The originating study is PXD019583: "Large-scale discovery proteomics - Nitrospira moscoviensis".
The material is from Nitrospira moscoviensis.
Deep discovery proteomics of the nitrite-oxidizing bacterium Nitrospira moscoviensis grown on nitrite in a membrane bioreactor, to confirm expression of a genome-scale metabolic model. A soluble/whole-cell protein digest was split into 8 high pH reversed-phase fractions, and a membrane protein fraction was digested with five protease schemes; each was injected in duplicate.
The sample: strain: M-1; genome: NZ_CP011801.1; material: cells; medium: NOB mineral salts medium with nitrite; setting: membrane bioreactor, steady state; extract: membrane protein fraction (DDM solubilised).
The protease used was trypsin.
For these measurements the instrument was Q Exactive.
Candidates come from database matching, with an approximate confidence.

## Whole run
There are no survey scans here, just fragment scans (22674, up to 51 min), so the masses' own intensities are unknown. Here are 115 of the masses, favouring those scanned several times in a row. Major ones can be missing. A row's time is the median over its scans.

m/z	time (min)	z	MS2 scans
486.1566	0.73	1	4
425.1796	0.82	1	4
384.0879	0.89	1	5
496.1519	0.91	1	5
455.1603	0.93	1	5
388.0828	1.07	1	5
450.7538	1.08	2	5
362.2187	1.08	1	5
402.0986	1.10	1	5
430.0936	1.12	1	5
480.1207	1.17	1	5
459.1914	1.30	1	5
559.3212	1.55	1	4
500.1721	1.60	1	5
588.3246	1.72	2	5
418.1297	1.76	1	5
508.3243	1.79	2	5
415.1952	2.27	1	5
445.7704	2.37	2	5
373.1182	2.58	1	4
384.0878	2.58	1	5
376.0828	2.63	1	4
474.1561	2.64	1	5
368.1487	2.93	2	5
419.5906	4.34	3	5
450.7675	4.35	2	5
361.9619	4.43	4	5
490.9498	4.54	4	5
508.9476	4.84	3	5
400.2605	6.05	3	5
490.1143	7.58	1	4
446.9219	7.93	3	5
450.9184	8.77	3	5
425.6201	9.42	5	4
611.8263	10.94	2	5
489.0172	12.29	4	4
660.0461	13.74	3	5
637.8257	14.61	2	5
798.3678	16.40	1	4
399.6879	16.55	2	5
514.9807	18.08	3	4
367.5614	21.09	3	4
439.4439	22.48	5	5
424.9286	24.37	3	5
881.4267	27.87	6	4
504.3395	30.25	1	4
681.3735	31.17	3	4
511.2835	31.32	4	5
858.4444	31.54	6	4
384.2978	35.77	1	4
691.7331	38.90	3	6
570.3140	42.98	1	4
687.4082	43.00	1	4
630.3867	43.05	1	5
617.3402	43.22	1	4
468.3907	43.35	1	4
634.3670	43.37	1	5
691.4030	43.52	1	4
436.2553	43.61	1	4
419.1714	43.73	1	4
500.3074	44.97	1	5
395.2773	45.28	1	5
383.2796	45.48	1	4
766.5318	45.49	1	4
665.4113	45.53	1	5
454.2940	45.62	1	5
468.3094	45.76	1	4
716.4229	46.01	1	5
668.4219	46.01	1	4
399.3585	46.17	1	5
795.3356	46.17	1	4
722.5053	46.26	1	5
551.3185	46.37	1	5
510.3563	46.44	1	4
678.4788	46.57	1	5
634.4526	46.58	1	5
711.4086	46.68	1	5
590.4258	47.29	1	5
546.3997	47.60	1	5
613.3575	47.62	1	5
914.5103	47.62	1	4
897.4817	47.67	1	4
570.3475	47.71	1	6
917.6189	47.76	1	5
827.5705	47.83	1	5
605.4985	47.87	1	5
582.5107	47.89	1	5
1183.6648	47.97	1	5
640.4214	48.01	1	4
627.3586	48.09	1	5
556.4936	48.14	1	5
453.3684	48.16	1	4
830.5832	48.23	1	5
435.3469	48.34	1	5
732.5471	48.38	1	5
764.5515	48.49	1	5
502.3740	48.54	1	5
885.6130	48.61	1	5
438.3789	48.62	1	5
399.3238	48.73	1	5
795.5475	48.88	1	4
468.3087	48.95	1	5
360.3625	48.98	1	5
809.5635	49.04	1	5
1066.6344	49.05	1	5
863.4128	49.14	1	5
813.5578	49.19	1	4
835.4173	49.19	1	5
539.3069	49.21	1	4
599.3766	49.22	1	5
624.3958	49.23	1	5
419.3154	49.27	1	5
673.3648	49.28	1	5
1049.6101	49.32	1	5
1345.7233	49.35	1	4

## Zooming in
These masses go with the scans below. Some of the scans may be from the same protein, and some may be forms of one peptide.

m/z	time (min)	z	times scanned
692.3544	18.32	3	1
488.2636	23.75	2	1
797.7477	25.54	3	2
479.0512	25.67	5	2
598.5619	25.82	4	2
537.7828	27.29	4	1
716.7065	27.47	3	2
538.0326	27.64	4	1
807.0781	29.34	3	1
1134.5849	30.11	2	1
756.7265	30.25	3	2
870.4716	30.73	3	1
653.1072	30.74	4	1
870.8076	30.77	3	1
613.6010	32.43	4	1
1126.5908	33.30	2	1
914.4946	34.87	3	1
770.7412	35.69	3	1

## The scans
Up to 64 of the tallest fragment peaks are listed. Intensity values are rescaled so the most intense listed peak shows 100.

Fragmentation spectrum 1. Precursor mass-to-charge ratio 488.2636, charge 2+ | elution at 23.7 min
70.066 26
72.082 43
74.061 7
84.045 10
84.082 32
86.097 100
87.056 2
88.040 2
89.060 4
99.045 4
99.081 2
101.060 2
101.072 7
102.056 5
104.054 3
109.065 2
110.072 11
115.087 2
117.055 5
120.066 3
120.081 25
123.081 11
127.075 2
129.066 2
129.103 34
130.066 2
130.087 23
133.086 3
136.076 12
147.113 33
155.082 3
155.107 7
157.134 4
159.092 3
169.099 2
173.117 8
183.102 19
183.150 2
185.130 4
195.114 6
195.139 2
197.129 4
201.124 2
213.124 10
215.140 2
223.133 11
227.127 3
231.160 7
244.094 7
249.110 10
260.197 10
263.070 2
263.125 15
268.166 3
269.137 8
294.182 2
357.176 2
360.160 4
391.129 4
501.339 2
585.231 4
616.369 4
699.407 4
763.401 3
Assigned peaks: y1 +K at 147.113, y2 +I at 260.197, y4 +QI at 501.339, y5 +D at 616.369, y6 +M[Oxidation] at 763.401, b2 +[Formyl]-AL at 213.124, b3 +M[Oxidation] at 360.160, y1-H2O at 129.103, y1-NH3 at 130.087, y6-CH4SO at 699.407, b2-H2O at 195.114, b5-H2O at 585.231, a2 at 185.130, int(DQI) at 357.176, int(M[Oxidation]DQ) at 391.129, immonium Q-NH3 at 84.045, immonium K-NH3 at 84.082, immonium L/I at 86.097, immonium D at 88.040, immonium Q at 101.072, immonium M at 104.054
Leading candidate: [Formyl]-ALM[Oxidation]DQIIK
Est. probability: 85%
Lower-ranked matches: none found

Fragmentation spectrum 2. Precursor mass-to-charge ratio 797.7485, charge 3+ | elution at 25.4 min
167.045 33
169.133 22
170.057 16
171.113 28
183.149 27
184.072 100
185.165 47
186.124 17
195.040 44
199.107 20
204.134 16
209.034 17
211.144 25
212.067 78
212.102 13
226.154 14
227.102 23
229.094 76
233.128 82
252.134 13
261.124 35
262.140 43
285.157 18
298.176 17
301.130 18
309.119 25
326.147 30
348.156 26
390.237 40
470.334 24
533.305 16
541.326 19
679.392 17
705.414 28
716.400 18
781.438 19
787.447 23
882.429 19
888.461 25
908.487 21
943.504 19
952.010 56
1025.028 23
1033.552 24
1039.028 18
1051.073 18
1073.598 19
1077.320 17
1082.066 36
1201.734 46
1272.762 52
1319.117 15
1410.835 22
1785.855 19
Assigned peaks: y2 +DK at 262.140, y3 +K at 390.237, y11 at 1201.734, y12 +A at 1272.762, y13++ +H at 705.414, y16++ +GWY at 908.487, y17++ +S at 952.010, y18++ +Y at 1033.552, y19++ +P at 1082.066, b2 +NN at 229.094, b3 +P at 326.147, y17-NH3++ at 943.504, y18-NH3++ at 1025.028, b2-NH3 at 212.067, b3-NH3 at 309.119, int(PYS) at 348.156
Leading candidate: NNPYSGWYHAATTVRLAVKDK
Est. probability: 90%
Lower-ranked matches: none found

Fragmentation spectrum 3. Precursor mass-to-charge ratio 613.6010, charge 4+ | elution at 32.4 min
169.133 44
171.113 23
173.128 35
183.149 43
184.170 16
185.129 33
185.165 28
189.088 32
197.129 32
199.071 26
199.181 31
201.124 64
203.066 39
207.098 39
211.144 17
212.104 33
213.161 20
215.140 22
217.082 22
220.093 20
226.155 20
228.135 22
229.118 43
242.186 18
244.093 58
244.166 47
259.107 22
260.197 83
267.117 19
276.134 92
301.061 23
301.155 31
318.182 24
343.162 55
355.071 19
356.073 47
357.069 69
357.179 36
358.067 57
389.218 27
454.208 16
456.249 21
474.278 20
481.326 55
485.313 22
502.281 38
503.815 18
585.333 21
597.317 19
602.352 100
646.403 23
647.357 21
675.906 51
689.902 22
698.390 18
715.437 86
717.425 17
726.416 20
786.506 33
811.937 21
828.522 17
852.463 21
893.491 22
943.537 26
Assigned peaks: y2 +LK at 260.197, y5 +NEV at 602.352, y6 +I at 715.437, y7 +L at 828.522, y8 +D at 943.537, b2 +FQ at 276.134, b3 +I at 389.218, b5 +AH at 597.317, b15++ at 811.937, y2-H2O at 242.186, y5-NH3 at 585.333, b2-NH3 at 259.107, int(NEV) at 343.162, int(INE) at 357.179, int(DLIN) at 456.249
Leading candidate: FQIAHKPVIAVSDTDLINEVLK via the M+1 peak
Est. probability: 90%
Lower-ranked matches: none found

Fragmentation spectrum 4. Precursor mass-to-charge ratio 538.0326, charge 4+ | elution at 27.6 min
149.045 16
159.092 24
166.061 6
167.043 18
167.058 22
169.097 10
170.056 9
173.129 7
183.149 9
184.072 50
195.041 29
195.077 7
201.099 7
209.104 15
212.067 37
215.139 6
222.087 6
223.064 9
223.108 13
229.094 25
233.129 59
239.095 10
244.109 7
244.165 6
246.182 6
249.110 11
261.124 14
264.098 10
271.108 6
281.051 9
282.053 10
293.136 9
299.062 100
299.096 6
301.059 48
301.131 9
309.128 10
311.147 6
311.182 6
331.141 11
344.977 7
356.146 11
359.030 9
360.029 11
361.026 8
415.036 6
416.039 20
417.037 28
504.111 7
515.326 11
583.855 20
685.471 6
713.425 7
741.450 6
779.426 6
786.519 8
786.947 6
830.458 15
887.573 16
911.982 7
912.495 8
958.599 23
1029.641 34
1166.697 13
Assigned peaks: y2 +VK at 246.182, y6 at 685.471, y7 +T at 786.519, y8 +T at 887.573, y9 +A at 958.599, y10 +A at 1029.641, y10++ at 515.326, y11 +H at 1166.697, y11++ at 583.855, y14++ +GWY at 786.947, y15++ +S at 830.458, y16++ +Y at 911.982, b2 +NN at 229.094, b2-NH3 at 212.067, a2 at 201.099, int(SGW) at 331.141, immonium W at 159.092
Leading candidate: NNPYSGWYHAATTVRLAVK via the M+1 peak
Est. probability: 99%
Lower-ranked matches: none found

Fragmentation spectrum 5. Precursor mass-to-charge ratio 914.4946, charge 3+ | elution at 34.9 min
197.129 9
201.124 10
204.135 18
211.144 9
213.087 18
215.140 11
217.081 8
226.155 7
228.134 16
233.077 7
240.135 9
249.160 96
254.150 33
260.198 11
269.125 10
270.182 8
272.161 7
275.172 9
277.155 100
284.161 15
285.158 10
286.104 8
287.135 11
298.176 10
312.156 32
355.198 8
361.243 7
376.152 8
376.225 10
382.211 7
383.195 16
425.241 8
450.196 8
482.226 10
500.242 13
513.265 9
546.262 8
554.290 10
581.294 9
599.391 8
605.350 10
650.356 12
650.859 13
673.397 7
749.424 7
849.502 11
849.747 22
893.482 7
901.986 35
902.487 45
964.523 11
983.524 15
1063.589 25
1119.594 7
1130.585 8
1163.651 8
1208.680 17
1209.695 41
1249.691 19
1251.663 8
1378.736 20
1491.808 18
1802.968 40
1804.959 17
Assigned peaks: y2 +IK at 260.198, y3 +T at 361.243, y7 at 673.397, y10 +SFR at 1063.589, y12 +SV at 1249.691, y13 +E at 1378.736, y14 +I at 1491.808, y17 +PDV at 1802.968, y17++ at 901.986, y18++ +Y at 983.524, b2 +YL at 277.155, b3 +V at 376.225, y17-NH3++ at 893.482, a2 at 249.160, int(GTL-H2O) at 254.150, int(QGT-H2O) at 269.125, int(GTL) at 272.161, int(VQG) at 285.158, int(QGT) at 287.135, int(PDV) at 312.156, int(YPD) at 376.152, int(PDVI) at 425.241, y17++ isotope at 902.487
Leading candidate: YLVQGTLYPDVIESVSFRGPSATIK via the M+1 peak
Est. probability: 90%
Lower-ranked matches: none found

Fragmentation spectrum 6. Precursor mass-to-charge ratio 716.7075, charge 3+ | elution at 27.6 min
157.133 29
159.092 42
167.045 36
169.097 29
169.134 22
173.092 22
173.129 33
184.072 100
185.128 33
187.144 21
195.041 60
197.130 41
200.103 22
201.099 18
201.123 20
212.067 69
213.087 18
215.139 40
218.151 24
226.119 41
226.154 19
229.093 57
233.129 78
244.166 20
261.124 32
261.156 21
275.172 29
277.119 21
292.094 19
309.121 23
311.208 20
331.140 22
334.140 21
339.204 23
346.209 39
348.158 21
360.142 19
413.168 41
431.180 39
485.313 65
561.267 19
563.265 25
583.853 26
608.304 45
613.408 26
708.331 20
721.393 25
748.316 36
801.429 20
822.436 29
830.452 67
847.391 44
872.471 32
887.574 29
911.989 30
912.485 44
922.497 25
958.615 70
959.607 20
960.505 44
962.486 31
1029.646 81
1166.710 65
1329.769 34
Relative to scan 2, the neutral mass is about 243.12 Da lighter. Shared peaks include scan 2's b2. Moved by the same mass, divided by the ion's charge: that scan's y11 to 958.615 (y9 here), y12 to 1029.646 (y10 here), y13++ to 583.853 (y11++ here), y17++ to 830.452 (y15++ here), y18++ to 911.989 (y16++ here).
Assigned peaks: y8 at 887.574, y9 +A at 958.615, y10 +A at 1029.646, y11 +H at 1166.710, y11++ at 583.853, y12 +Y at 1329.769, y15++ +SGW at 830.452, y16++ +Y at 911.989, y17++ +P at 960.505, b2 +NN at 229.093, b2-NH3 at 212.067, b3-NH3 at 309.121, a2 at 201.099, int(SGW) at 331.140, int(PYS) at 348.158, immonium W at 159.092, y16++ isotope at 912.485
Leading candidate: NNPYSGWYHAATTVRLAVK
Est. probability: 90%
Lower-ranked matches: none found

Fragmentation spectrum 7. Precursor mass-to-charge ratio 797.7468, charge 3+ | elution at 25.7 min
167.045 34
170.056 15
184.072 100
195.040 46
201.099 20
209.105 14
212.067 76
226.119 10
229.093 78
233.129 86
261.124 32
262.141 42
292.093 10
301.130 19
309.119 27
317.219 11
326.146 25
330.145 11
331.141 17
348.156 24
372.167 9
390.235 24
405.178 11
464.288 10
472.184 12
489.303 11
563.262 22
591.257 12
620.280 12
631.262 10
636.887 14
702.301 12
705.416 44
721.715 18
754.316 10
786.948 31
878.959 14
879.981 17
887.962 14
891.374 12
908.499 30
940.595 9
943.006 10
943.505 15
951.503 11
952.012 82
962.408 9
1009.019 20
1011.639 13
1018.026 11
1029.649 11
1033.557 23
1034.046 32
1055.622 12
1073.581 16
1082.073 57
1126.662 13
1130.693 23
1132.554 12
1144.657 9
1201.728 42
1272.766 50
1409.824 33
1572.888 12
The same precursor as scan 2 and at about the same time. The peaks in common include that scan's y2, y3, y11, y12, y13++, y16++, y17++ and y19++.
Assigned peaks: y2 +DK at 262.141, y3 +K at 390.235, y4 +V at 489.303, y9 at 1029.649, y10 +T at 1130.693, y11 +A at 1201.728, y12 +A at 1272.766, y12++ at 636.887, y13 +H at 1409.824, y13++ at 705.416, y14 +Y at 1572.888, y14++ at 786.948, y15++ +W at 879.981, y16++ +G at 908.499, y17++ +S at 952.012, y19++ +PY at 1082.073, y19+++ at 721.715, b2 +NN at 229.093, b3 +P at 326.146, y9-H2O at 1011.639, y17-H2O++ at 943.006, y17-NH3++ at 943.505, b2-NH3 at 212.067, b3-NH3 at 309.119, b4-NH3 at 472.184, a2 at 201.099, int(HA) at 209.105, int(PY-CO) at 233.129, int(PY) at 261.124, int(YH) at 301.130, int(PYS-H2O) at 330.145, int(SGW) at 331.141, int(PYS) at 348.156, int(YHA) at 372.167, int(PYSG) at 405.178, int(PYSGW) at 591.257, int(PYSGWY) at 754.316
Leading candidate: NNPYSGWYHAATTVRLAVKDK
Est. probability: 99%
Lower-ranked matches: none found

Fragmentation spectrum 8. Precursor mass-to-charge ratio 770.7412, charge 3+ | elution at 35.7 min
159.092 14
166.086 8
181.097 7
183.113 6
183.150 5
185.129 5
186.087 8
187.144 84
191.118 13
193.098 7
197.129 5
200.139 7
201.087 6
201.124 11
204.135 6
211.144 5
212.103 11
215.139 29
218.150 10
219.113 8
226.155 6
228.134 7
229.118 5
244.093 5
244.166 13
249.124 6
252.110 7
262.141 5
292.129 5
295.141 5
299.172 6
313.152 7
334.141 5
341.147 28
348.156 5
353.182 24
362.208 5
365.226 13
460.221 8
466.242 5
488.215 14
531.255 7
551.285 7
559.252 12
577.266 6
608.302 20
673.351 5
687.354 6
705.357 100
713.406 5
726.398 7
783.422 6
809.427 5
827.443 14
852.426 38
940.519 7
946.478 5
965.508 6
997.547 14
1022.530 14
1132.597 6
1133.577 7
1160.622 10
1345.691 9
Assigned peaks: y2 +AK at 218.150, y3++ +F at 183.113, y5 +GE at 551.285, y6 +G at 608.302, y7 +P at 705.357, y7++ at 353.182, y8 +F at 852.426, y9 +L at 965.508, y10 +G at 1022.530, b2 +TL at 215.139, b3 +F at 362.208, b6 +TIH at 713.406, b7 +N at 827.443, b8 +I at 940.519, b9 +G at 997.547, b10 +Y at 1160.622, b12 +QG at 1345.691, b12++ at 673.351, y2-H2O at 200.139, y2-NH3 at 201.124, y7-H2O at 687.354, b2-H2O at 197.129, b7-H2O at 809.427, a2 at 187.144, int(QG) at 186.087, int(FA-CO) at 191.118, int(PGG) at 212.103, int(FA) at 219.113, int(NI) at 228.134, int(GGE) at 244.093, int(FT) at 249.124, int(HN) at 252.110, int(YQ) at 292.129, int(QGL) at 299.172, int(GEF) at 334.141, int(PGGE) at 341.147, int(EFA) at 348.156, int(TIHN) at 466.242, int(PGGEF) at 488.215, int(PGGEFA) at 559.252
Leading candidate: TLFTIHNIGYQGLFPGGEFAK
Est. probability: 99%
Lower-ranked matches: none found

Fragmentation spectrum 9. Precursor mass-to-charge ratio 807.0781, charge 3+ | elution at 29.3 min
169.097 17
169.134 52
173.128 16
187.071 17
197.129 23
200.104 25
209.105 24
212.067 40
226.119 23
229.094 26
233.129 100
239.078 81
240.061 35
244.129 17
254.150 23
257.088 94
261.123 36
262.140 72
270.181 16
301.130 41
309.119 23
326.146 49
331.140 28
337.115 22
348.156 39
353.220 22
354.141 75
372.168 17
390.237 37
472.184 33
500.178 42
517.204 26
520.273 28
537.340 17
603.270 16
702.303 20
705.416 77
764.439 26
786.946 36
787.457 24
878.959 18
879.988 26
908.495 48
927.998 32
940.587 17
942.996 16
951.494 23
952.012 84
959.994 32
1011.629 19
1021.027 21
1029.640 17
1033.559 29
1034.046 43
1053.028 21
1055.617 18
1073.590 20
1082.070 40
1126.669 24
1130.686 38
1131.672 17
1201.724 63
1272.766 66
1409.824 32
Compared with scan 2, this peptide measures about 27.99 Da heavier. The peaks in common include scan 2's y2, y3, y11, y12, y13++, y16++, y17++ and y19++. Moved by the same mass: scan 2's b2 to 257.088, b3 to 354.141.
Assigned peaks: y2 +DK at 262.140, y3 +K at 390.237, y9 at 1029.640, y10 +T at 1130.686, y11 +A at 1201.724, y12 +A at 1272.766, y13 +H at 1409.824, y13++ at 705.416, y14++ +Y at 786.946, y15++ +W at 879.988, y16++ +G at 908.495, y17++ +S at 952.012, y19++ +PY at 1082.070, b2 +[Formyl]-NN at 257.088, b3 +P at 354.141, b4 +Y at 517.204, y2-H2O at 244.129, y9-H2O at 1011.629, b2-H2O at 239.078, b2-NH3 at 240.061, b3-NH3 at 337.115, b4-NH3 at 500.178, a2 at 229.094, a3 at 326.146, int(HA) at 209.105, int(PY-CO) at 233.129, int(PY) at 261.123, int(YH) at 301.130, int(SGW) at 331.140, int(PYS) at 348.156, int(YHA) at 372.168
Leading candidate: [Formyl]-NNPYSGWYHAATTVRLAVKDK
Est. probability: 80%
Lower-ranked matches: none found

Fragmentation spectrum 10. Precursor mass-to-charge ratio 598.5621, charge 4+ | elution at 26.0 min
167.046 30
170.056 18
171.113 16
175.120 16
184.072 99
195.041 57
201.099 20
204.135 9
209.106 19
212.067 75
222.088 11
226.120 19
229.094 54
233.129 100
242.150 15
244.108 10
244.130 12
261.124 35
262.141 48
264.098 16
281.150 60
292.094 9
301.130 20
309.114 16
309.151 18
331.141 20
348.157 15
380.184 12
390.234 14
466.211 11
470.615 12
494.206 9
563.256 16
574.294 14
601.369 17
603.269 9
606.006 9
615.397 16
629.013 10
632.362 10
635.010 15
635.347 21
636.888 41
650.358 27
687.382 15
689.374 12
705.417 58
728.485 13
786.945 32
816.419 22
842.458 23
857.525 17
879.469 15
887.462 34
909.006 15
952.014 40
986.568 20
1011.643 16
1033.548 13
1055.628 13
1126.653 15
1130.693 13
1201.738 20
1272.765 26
Same neutral mass as scan 7, at another charge and at about the same time. Recurring here: scan 7's y3, y10, y11, y12, y12++, y13++, y14++ and y17++.
Assigned peaks: y2 +DK at 262.141, y3 +K at 390.234, y10 at 1130.693, y11 +A at 1201.738, y11++ at 601.369, y12 +A at 1272.765, y12++ at 636.888, y13++ +H at 705.417, y13+++ at 470.615, y14++ +Y at 786.945, y16+++ +GW at 606.006, y17++ +S at 952.014, y17+++ at 635.010, y18++ +Y at 1033.548, y18+++ at 689.374, b2 +NN at 229.094, y2-H2O at 244.130, y9-H2O at 1011.643, b2-NH3 at 212.067, a2 at 201.099, int(SGW) at 331.141, int(PYS) at 348.157, int(YSGW) at 494.206, y17+++ isotope at 635.347
Leading candidate: NNPYSGWYHAATTVRLAVKDK
Est. probability: 99%
Lower-ranked matches: none found

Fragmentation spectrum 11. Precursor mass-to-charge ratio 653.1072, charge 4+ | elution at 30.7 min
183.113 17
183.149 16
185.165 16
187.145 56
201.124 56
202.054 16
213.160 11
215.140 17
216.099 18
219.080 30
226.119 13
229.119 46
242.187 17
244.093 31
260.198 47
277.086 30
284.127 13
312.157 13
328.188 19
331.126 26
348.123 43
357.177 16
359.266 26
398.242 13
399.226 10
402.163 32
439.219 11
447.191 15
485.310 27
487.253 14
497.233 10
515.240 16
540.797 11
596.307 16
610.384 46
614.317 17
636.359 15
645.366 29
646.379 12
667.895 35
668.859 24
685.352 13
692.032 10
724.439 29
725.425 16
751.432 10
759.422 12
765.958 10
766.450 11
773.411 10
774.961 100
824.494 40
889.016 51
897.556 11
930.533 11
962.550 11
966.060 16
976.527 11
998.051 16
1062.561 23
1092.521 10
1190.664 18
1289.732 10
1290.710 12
Assigned peaks: y2 +LK at 260.198, y3 +V at 359.266, y11++ at 610.384, y12++ +D at 667.895, y13++ +L at 724.439, y14++ +T at 774.961, y15++ +V at 824.494, y16++ +E at 889.016, y18++ +AM[Oxidation] at 998.051, b4 at 402.163, b6 +LV at 614.317, b7 +A at 685.352, y2-H2O at 242.187, y14-H2O++ at 765.958, y14-NH3++ at 766.450, y18-CH4SO++ at 966.060, b5-H2O at 497.233, b6-H2O at 596.307, int(DLV) at 328.188, int(SQD) at 331.126, int(AM[Oxidation]E) at 348.123, int(QDL) at 357.177, int(DLVA) at 399.226, int(VAM[Oxidation]E) at 447.191
Leading candidate: ASQDLVAM[Oxidation]EVTLDGRTITGFKVLK via the M+1 peak
Est. probability: 99%
Lower-ranked matches: none found

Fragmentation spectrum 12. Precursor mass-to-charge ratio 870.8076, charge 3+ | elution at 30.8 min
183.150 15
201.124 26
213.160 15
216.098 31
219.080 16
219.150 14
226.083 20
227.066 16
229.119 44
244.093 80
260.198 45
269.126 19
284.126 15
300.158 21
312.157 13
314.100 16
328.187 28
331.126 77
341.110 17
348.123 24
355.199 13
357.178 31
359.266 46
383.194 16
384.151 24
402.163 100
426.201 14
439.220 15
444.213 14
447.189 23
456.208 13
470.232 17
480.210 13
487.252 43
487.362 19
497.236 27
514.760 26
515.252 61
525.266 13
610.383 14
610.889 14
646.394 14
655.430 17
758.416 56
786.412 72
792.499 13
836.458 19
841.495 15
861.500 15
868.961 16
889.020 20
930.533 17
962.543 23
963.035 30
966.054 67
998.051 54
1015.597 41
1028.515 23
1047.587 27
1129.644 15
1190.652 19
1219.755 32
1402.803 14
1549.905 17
Assigned peaks: y2 +LK at 260.198, y3 +V at 359.266, y4 +K at 487.362, y7 +TGF at 792.499, y11 at 1219.755, y11++ at 610.383, y16++ at 889.020, y17++ +M[Oxidation] at 962.543, y18++ +A at 998.051, y19++ +V at 1047.587, b4 at 402.163, b5 +L at 515.252, y17-CH4SO++ at 930.533, y18-CH4SO++ at 966.054, b3-H2O at 269.126, b4-H2O at 384.151, b5-H2O at 497.236, a5 at 487.252, int(DLV) at 328.187, int(SQD) at 331.126, int(AM[Oxidation]E) at 348.123, int(QDL) at 357.178, int(SQDL) at 444.213, int(VAM[Oxidation]E) at 447.189, y11++ isotope at 610.889
Leading candidate: ASQDLVAM[Oxidation]EVTLDGRTITGFKVLK via the M+2 peak
Est. probability: 90%
Lower-ranked matches: none found

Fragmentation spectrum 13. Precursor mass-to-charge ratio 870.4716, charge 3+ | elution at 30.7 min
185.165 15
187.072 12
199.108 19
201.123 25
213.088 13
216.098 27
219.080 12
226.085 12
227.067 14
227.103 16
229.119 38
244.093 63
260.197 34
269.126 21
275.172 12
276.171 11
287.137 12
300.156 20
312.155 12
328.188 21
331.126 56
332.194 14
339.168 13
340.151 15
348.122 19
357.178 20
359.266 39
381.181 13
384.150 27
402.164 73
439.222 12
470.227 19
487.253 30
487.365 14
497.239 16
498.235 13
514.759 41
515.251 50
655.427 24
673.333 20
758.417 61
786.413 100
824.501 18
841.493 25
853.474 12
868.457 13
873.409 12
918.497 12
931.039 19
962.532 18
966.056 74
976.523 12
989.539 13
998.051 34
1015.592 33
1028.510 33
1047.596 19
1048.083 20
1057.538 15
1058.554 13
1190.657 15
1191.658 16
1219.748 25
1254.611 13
Assigned peaks: y2 +LK at 260.197, y3 +V at 359.266, y4 +K at 487.365, y11 at 1219.748, y15++ at 824.501, y17++ +M[Oxidation]E at 962.532, y18++ +A at 998.051, y19++ +V at 1047.596, b3 +ASQ at 287.137, b4 +D at 402.164, b5 +L at 515.251, y18-CH4SO++ at 966.056, y18-NH3++ at 989.539, y19-CH4SO++ at 1015.592, b3-H2O at 269.126, b4-H2O at 384.150, b5-H2O at 497.239, a5 at 487.253, int(DLV) at 328.188, int(SQD) at 331.126, int(AM[Oxidation]E) at 348.122, int(QDL) at 357.178
Leading candidate: ASQDLVAM[Oxidation]EVTLDGRTITGFKVLK via the M+1 peak
Est. probability: 90%
Lower-ranked matches: none found

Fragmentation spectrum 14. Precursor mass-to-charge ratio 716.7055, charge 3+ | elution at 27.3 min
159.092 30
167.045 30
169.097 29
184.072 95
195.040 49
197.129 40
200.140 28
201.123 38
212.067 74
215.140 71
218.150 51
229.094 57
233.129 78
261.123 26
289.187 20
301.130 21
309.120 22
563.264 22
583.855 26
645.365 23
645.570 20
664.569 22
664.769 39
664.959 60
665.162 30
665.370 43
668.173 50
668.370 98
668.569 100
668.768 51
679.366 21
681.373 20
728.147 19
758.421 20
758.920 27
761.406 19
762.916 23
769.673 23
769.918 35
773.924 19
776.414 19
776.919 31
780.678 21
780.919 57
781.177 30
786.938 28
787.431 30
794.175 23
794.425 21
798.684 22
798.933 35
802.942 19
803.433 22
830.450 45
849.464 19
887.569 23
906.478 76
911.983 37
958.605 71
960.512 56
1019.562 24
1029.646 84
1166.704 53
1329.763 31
The same precursor as scan 6 and at about the same time. The peaks in common include that scan's y9, y10, y11, y11++, y12, y15++, y16++ and y17++.
Assigned peaks: y8 at 887.569, y9 +A at 958.605, y10 +A at 1029.646, y11 +H at 1166.704, y11++ at 583.855, y12 +Y at 1329.763, y13++ +W at 758.421, y14++ +G at 786.938, y15++ +S at 830.450, y16++ +Y at 911.983, y17++ +P at 960.512, b2 +NN at 229.094, b2-NH3 at 212.067, b3-NH3 at 309.120, immonium W at 159.092, y13++ isotope at 758.920
Leading candidate: NNPYSGWYHAATTVRLAVK
Est. probability: 90%
Lower-ranked matches: NNPYSGWYHAATTVRLVAK (5%)

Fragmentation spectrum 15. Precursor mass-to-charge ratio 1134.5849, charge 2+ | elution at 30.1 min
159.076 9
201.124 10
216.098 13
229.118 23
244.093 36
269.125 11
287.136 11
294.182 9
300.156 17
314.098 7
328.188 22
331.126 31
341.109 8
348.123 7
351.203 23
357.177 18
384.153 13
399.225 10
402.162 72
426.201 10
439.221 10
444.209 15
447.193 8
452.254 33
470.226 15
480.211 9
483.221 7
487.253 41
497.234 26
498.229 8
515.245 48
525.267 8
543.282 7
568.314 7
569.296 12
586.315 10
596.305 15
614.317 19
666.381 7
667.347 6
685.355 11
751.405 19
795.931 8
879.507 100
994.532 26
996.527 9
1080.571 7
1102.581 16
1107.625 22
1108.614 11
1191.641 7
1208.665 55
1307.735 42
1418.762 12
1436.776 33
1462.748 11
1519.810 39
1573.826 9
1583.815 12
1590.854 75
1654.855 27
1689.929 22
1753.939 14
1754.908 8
Assigned peaks: y2 +FK at 294.182, y3 +G at 351.203, y4 +T at 452.254, y6 +TI at 666.381, y8 +GR at 879.507, y9 +D at 994.532, y10 +L at 1107.625, y11 +T at 1208.665, y12 +V at 1307.735, y13 +E at 1436.776, y14 +M[Oxidation] at 1583.815, y15 +A at 1654.855, b2 +AS at 159.076, b3 +Q at 287.136, b4 +D at 402.162, b5 +L at 515.245, b6 +V at 614.317, b7 +A at 685.355, y11-NH3 at 1191.641, y13-H2O at 1418.762, y14-CH4SO at 1519.810, y15-CH4SO at 1590.854, y16-CH4SO at 1689.929, b3-H2O at 269.125, b4-H2O at 384.153, b5-H2O at 497.234, b6-H2O at 596.305, b7-H2O at 667.347, a5 at 487.253, precursor-CH4SO++ at 1102.581, int(VT) at 201.124, int(SQ) at 216.098, int(DL) at 229.118, int(QD) at 244.093, int(DLV) at 328.188, int(SQD) at 331.126, int(AM[Oxidation]E) at 348.123, int(QDL) at 357.177, int(DLVA) at 399.225, int(SQDL) at 444.209, int(VAM[Oxidation]E) at 447.193
Leading candidate: ASQDLVAM[Oxidation]EVTLDGRTITGFK
Est. probability: 99%
Lower-ranked matches: none found

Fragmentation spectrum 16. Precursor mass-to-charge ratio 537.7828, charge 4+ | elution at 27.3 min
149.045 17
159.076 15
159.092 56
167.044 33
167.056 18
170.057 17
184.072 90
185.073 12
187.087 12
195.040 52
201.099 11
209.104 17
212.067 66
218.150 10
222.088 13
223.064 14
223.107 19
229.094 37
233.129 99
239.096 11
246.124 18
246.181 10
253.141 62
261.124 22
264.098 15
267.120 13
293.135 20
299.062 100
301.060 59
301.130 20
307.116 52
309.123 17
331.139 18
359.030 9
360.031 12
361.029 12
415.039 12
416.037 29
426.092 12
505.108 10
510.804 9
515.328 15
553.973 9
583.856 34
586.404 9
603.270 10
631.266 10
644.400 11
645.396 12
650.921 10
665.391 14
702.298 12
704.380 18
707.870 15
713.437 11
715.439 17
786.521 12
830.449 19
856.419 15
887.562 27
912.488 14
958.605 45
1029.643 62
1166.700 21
Same neutral mass as scan 6, in a different charge state and at about the same time. Recurring here: that scan's b2, y8, y9, y10, y11, y11++ and y15++.
Assigned peaks: y2 +VK at 246.181, y5 +RLA at 586.404, y7 +TV at 786.521, y8 +T at 887.562, y9 +A at 958.605, y10 +A at 1029.643, y10++ at 515.328, y11 +H at 1166.700, y11++ at 583.856, y12++ +Y at 665.391, y15++ +SGW at 830.449, y15+++ at 553.973, b2 +NN at 229.094, b11++ at 631.266, b2-NH3 at 212.067, b3-NH3 at 309.123, a2 at 201.099, int(SGW) at 331.139, immonium W at 159.092
Leading candidate: NNPYSGWYHAATTVRLAVK
Est. probability: 99%
Lower-ranked matches: none found

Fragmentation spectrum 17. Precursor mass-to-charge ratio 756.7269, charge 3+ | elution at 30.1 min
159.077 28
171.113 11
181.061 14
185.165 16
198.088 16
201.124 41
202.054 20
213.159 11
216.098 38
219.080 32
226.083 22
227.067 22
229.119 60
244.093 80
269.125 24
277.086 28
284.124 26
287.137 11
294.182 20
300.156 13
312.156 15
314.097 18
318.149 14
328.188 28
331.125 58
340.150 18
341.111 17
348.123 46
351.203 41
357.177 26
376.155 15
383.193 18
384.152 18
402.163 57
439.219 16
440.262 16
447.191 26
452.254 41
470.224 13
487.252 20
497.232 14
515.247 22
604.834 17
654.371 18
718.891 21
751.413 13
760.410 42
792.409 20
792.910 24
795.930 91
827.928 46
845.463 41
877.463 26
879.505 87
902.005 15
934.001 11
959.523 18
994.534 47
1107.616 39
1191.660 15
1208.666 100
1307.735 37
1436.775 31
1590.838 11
Same neutral mass as scan 15, at another charge and at about the same time. The peaks in common include that scan's y3, y4, y8, y9, y10, y11, y12 and y13.
Assigned peaks: y2 +FK at 294.182, y3 +G at 351.203, y4 +T at 452.254, y8 at 879.505, y9 +D at 994.534, y10 +L at 1107.616, y11 +T at 1208.666, y11++ at 604.834, y12 +V at 1307.735, y12++ at 654.371, y13 +E at 1436.775, y13++ at 718.891, y14++ +M[Oxidation] at 792.409, y15++ +A at 827.928, y16++ +V at 877.463, y17++ +L at 934.001, b2 +AS at 159.077, b3 +Q at 287.137, b4 +D at 402.163, b5 +L at 515.247, y14-CH4SO++ at 760.410, y15-CH4SO++ at 795.930, y16-CH4SO++ at 845.463, y17-CH4SO++ at 902.005, b3-H2O at 269.125, b4-H2O at 384.152, b5-H2O at 497.232, a5 at 487.252, int(VA) at 171.113, int(LV-CO) at 185.165, int(SQ-H2O) at 198.088, int(VT) at 201.124, int(LV) at 213.159, int(SQ) at 216.098, int(AM[Oxidation]) at 219.080, int(DL) at 229.119, int(QD) at 244.093, int(M[Oxidation]E) at 277.086, int(VAM[Oxidation]) at 318.149, int(DLV) at 328.188, int(SQD) at 331.125, int(AM[Oxidation]E) at 348.123, int(QDL) at 357.177, int(M[Oxidation]EV) at 376.155, int(VAM[Oxidation]E) at 447.191, y14++ isotope at 792.910
Leading candidate: ASQDLVAM[Oxidation]EVTLDGRTITGFK
Est. probability: 99%
Lower-ranked matches: none found

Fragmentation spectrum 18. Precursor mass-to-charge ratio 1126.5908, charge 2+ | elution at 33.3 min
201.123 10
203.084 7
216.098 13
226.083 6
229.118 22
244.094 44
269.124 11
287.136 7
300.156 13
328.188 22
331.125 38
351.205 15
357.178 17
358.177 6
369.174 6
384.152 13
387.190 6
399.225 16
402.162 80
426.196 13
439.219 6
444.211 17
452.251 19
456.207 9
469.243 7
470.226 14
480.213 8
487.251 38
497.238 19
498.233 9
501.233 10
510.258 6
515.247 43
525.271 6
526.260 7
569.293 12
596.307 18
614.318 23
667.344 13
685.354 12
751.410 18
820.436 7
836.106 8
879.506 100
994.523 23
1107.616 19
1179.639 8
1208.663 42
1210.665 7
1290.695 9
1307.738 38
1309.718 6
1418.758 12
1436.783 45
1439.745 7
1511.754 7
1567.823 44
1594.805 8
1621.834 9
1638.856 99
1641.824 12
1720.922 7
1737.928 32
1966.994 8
Compared with scan 15, the neutral mass is about 15.99 Da lighter. Shared peaks include that scan's y3, y4, y8, y9, y10, y11, y12 and y13. Shifted by that mass: scan 15's y14 to 1567.823, y15 to 1638.856.
Assigned peaks: y3 +GFK at 351.205, y4 +T at 452.251, y8 at 879.506, y9 +D at 994.523, y10 +L at 1107.616, y11 +T at 1208.663, y12 +V at 1307.738, y13 +E at 1436.783, y14 +M at 1567.823, y15 +A at 1638.856, y16 +V at 1737.928, b3 +ASQ at 287.136, b4 +D at 402.162, b5 +L at 515.247, b6 +V at 614.318, b7 +A at 685.354, y12-NH3 at 1290.695, y13-H2O at 1418.758, y15-NH3 at 1621.834, b3-H2O at 269.124, b4-H2O at 384.152, b5-H2O at 497.238, b6-H2O at 596.307, b7-H2O at 667.344, a5 at 487.251, int(VT) at 201.123, int(AM) at 203.084, int(SQ) at 216.098, int(DL) at 229.118, int(QD) at 244.094, int(DLV) at 328.188, int(SQD) at 331.125, int(QDL) at 357.178, int(TLDG) at 387.190, int(DLVA) at 399.225, int(SQDL) at 444.211
Leading candidate: ASQDLVAMEVTLDGRTITGFK
Est. probability: 99%
Lower-ranked matches: none found

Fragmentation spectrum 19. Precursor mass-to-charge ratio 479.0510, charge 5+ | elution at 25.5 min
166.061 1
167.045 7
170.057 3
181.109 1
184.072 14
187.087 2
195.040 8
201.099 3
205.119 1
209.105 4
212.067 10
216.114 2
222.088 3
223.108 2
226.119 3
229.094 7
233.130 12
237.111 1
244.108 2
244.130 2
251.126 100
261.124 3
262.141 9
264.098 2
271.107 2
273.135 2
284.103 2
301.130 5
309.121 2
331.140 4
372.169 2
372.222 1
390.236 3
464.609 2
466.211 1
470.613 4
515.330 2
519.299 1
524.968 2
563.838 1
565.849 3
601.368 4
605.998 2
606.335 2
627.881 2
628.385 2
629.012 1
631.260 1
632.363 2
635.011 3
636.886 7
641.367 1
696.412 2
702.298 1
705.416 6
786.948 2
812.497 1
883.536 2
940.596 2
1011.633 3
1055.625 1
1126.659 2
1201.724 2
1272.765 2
Same neutral mass as scan 7, at another charge and at about the same time. The peaks in common include scan 7's b2, y2, y3, y11, y12, y12++, y13++ and y14++.
Assigned peaks: y2 +DK at 262.141, y3 +K at 390.236, y9++ at 515.330, y10++ +T at 565.849, y11 +A at 1201.724, y11++ at 601.368, y12 +A at 1272.765, y12++ at 636.886, y13++ +H at 705.416, y13+++ at 470.613, y14++ +Y at 786.948, y14+++ at 524.968, y16+++ +GW at 605.998, y17+++ +S at 635.011, b2 +NN at 229.094, y2-H2O at 244.130, y3-H2O at 372.222, y7-NH3 at 812.497, y9-H2O at 1011.633, y12-H2O++ at 627.881, y13-H2O++ at 696.412, b2-NH3 at 212.067, b3-NH3 at 309.121, a2 at 201.099, int(SGW) at 331.140, int(YHA) at 372.169, y16+++ isotope at 606.335, y12-H2O++ isotope at 628.385
Leading candidate: NNPYSGWYHAATTVRLAVKDK
Est. probability: 99%
Lower-ranked matches: none found

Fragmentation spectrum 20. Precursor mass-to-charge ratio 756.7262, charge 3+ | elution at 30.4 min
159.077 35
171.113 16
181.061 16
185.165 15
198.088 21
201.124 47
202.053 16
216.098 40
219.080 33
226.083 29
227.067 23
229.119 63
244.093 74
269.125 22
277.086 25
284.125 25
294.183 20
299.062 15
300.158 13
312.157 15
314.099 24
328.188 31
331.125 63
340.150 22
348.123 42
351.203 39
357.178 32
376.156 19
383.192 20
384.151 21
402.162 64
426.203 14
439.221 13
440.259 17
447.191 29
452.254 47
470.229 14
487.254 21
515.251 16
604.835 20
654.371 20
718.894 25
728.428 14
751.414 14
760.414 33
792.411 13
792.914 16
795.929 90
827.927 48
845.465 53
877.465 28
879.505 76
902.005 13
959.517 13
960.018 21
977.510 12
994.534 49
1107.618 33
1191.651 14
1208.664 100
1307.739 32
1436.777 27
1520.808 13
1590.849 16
Same neutral mass as scan 15, in a different charge state and at about the same time. Shared peaks include scan 15's y3, y4, y8, y9, y10, y11, y12 and y13.
Assigned peaks: y2 +FK at 294.183, y3 +G at 351.203, y4 +T at 452.254, y8 at 879.505, y8++ at 440.259, y9 +D at 994.534, y10 +L at 1107.618, y11 +T at 1208.664, y11++ at 604.835, y12 +V at 1307.739, y12++ at 654.371, y13 +E at 1436.777, y13++ at 718.894, y14++ +M[Oxidation] at 792.411, y15++ +A at 827.927, y16++ +V at 877.465, b2 +AS at 159.077, b4 +QD at 402.162, b5 +L at 515.251, y9-NH3 at 977.510, y11-NH3 at 1191.651, y14-CH4SO++ at 760.414, y15-CH4SO at 1590.849, y15-CH4SO++ at 795.929, y16-CH4SO++ at 845.465, b3-H2O at 269.125, b4-H2O at 384.151, a5 at 487.254, int(VA) at 171.113, int(SQ-H2O) at 198.088, int(VT) at 201.124, int(SQ) at 216.098, int(AM[Oxidation]) at 219.080, int(DL) at 229.119, int(QD) at 244.093, int(M[Oxidation]E) at 277.086, int(DLV) at 328.188, int(SQD) at 331.125, int(AM[Oxidation]E) at 348.123, int(QDL) at 357.178, int(M[Oxidation]EV) at 376.156, int(VAM[Oxidation]E) at 447.191, y14++ isotope at 792.914
Leading candidate: ASQDLVAM[Oxidation]EVTLDGRTITGFK
Est. probability: 99%
Lower-ranked matches: none found

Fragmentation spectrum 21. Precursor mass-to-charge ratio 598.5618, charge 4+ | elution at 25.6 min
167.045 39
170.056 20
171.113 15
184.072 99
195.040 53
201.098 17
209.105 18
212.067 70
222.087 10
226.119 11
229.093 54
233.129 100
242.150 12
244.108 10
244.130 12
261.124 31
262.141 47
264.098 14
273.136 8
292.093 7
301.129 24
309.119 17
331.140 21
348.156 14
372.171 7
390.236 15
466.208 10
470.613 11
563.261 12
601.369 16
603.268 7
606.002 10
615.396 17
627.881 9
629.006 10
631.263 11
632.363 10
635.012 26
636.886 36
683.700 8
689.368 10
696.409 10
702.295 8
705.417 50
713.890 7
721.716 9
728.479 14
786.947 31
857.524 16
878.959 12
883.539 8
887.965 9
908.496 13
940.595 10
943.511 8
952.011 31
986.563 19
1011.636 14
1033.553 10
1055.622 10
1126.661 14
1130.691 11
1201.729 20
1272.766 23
Same neutral mass as scan 7, at another charge and at about the same time. Shared peaks include that scan's y11, y12, y12++, y13++, y14++, y16++, y17++ and y19+++.
Assigned peaks: y2 +DK at 262.141, y3 +K at 390.236, y10 at 1130.691, y11 +A at 1201.729, y11++ at 601.369, y12 +A at 1272.766, y12++ at 636.886, y13++ +H at 705.417, y13+++ at 470.613, y14++ +Y at 786.947, y16++ +GW at 908.496, y16+++ at 606.002, y17++ +S at 952.011, y17+++ at 635.012, y18++ +Y at 1033.553, y18+++ at 689.368, y19+++ +P at 721.716, b2 +NN at 229.093, y2-H2O at 244.130, y9-H2O at 1011.636, y12-H2O++ at 627.881, y13-H2O++ at 696.409, b2-NH3 at 212.067, b3-NH3 at 309.119, a2 at 201.098, int(AV) at 171.113, int(HA) at 209.105, int(PY-CO) at 233.129, int(GW) at 244.108, int(PY) at 261.124, int(YH-CO) at 273.136, int(YH) at 301.129, int(SGW) at 331.140, int(PYS) at 348.156
Leading candidate: NNPYSGWYHAATTVRLAVKDK
Est. probability: 99%
Lower-ranked matches: none found

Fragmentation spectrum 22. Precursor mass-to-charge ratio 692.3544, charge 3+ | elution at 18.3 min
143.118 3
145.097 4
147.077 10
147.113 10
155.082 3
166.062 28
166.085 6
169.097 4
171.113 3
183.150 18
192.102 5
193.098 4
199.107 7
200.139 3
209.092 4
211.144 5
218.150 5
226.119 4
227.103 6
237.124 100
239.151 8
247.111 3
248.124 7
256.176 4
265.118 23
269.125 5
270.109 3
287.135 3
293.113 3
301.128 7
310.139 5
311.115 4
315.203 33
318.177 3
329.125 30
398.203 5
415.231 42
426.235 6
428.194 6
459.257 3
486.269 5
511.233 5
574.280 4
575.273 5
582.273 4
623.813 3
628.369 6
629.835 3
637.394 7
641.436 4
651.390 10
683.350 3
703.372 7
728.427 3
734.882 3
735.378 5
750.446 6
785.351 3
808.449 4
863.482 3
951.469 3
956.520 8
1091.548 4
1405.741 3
Assigned peaks: no assignments
Leading candidate: no reliable match

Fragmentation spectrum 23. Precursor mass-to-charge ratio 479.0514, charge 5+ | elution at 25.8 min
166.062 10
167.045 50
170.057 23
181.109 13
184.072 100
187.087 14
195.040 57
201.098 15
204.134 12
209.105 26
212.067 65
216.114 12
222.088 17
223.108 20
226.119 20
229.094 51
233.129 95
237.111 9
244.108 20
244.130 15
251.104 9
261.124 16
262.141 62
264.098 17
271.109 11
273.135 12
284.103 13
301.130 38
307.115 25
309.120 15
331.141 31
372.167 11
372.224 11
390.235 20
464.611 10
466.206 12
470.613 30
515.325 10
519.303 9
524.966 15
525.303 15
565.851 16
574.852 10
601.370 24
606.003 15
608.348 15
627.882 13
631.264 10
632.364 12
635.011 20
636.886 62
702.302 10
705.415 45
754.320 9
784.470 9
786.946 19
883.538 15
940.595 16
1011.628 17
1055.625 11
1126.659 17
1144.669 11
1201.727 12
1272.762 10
The same neutral mass as scan 10, in a different charge state and at about the same time. The peaks in common include that scan's y11++, y12, y12++, y13++, y13+++, y14++, y16+++ and y17+++.
Assigned peaks: y2 +DK at 262.141, y3 +K at 390.235, y9++ at 515.325, y10++ +T at 565.851, y11 +A at 1201.727, y11++ at 601.370, y12 +A at 1272.762, y12++ at 636.886, y13++ +H at 705.415, y13+++ at 470.613, y14++ +Y at 786.946, y14+++ at 524.966, y16+++ +GW at 606.003, y17+++ +S at 635.011, b2 +NN at 229.094, y2-H2O at 244.130, y3-H2O at 372.224, y9-H2O at 1011.628, y12-H2O++ at 627.882, b2-NH3 at 212.067, b3-NH3 at 309.120, a2 at 201.098, int(SGW) at 331.141, int(YHA) at 372.167, int(PYSGWY) at 754.320, y14+++ isotope at 525.303
Leading candidate: NNPYSGWYHAATTVRLAVKDK
Est. probability: 99%
Lower-ranked matches: none found

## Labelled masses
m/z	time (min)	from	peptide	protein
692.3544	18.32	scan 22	unlabelled	-
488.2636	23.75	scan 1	[Formyl]-ALM[Oxidation]DQIIK	Uncharacterized protein (A0A0K2GIT2)
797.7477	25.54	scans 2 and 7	NNPYSGWYHAATTVRLAVKDK	Uncharacterized protein (A0A0K2GIT2)
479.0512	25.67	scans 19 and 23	NNPYSGWYHAATTVRLAVKDK	Uncharacterized protein (A0A0K2GIT2)
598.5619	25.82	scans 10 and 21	NNPYSGWYHAATTVRLAVKDK	Uncharacterized protein (A0A0K2GIT2)
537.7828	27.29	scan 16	NNPYSGWYHAATTVRLAVK	Uncharacterized protein (A0A0K2GIT2)
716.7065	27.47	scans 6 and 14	NNPYSGWYHAATTVRLAVK	Uncharacterized protein (A0A0K2GIT2)
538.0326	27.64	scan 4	NNPYSGWYHAATTVRLAVK via the M+1 peak	Uncharacterized protein (A0A0K2GIT2)
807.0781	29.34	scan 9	[Formyl]-NNPYSGWYHAATTVRLAVKDK (uncertain)	Uncharacterized protein (A0A0K2GIT2), if the peptide is right
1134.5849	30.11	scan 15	ASQDLVAM[Oxidation]EVTLDGRTITGFK	Uncharacterized protein (A0A0K2GIT2)
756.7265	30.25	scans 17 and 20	ASQDLVAM[Oxidation]EVTLDGRTITGFK	Uncharacterized protein (A0A0K2GIT2)
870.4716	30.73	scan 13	ASQDLVAM[Oxidation]EVTLDGRTITGFKVLK via the M+1 peak	Uncharacterized protein (A0A0K2GIT2)
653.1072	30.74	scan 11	ASQDLVAM[Oxidation]EVTLDGRTITGFKVLK via the M+1 peak	Uncharacterized protein (A0A0K2GIT2)
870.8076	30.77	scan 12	ASQDLVAM[Oxidation]EVTLDGRTITGFKVLK via the M+2 peak	Uncharacterized protein (A0A0K2GIT2)
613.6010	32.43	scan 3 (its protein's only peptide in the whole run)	FQIAHKPVIAVSDTDLINEVLK via the M+1 peak	Putative Cytochrome P450 (A0A0K2G7L5) (rests on one peptide)
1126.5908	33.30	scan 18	ASQDLVAMEVTLDGRTITGFK	Uncharacterized protein (A0A0K2GIT2)
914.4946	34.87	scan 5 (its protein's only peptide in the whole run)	YLVQGTLYPDVIESVSFRGPSATIK via the M+1 peak	guaA (rests on one peptide)
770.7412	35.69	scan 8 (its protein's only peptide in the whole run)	TLFTIHNIGYQGLFPGGEFAK	glgA (rests on one peptide)

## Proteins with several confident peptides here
- Scans 1, 2, 4, 6, 7, 10, 11, 12, 13, 14, 15, 16, 17, 18, 19, 20, 21 and 23: 5 peptides of Uncharacterized protein (NITMOv2_4476, A0A0K2GIT2). These scans cover residues 117-169 of its 169 residues. Scan 9 may belong here too.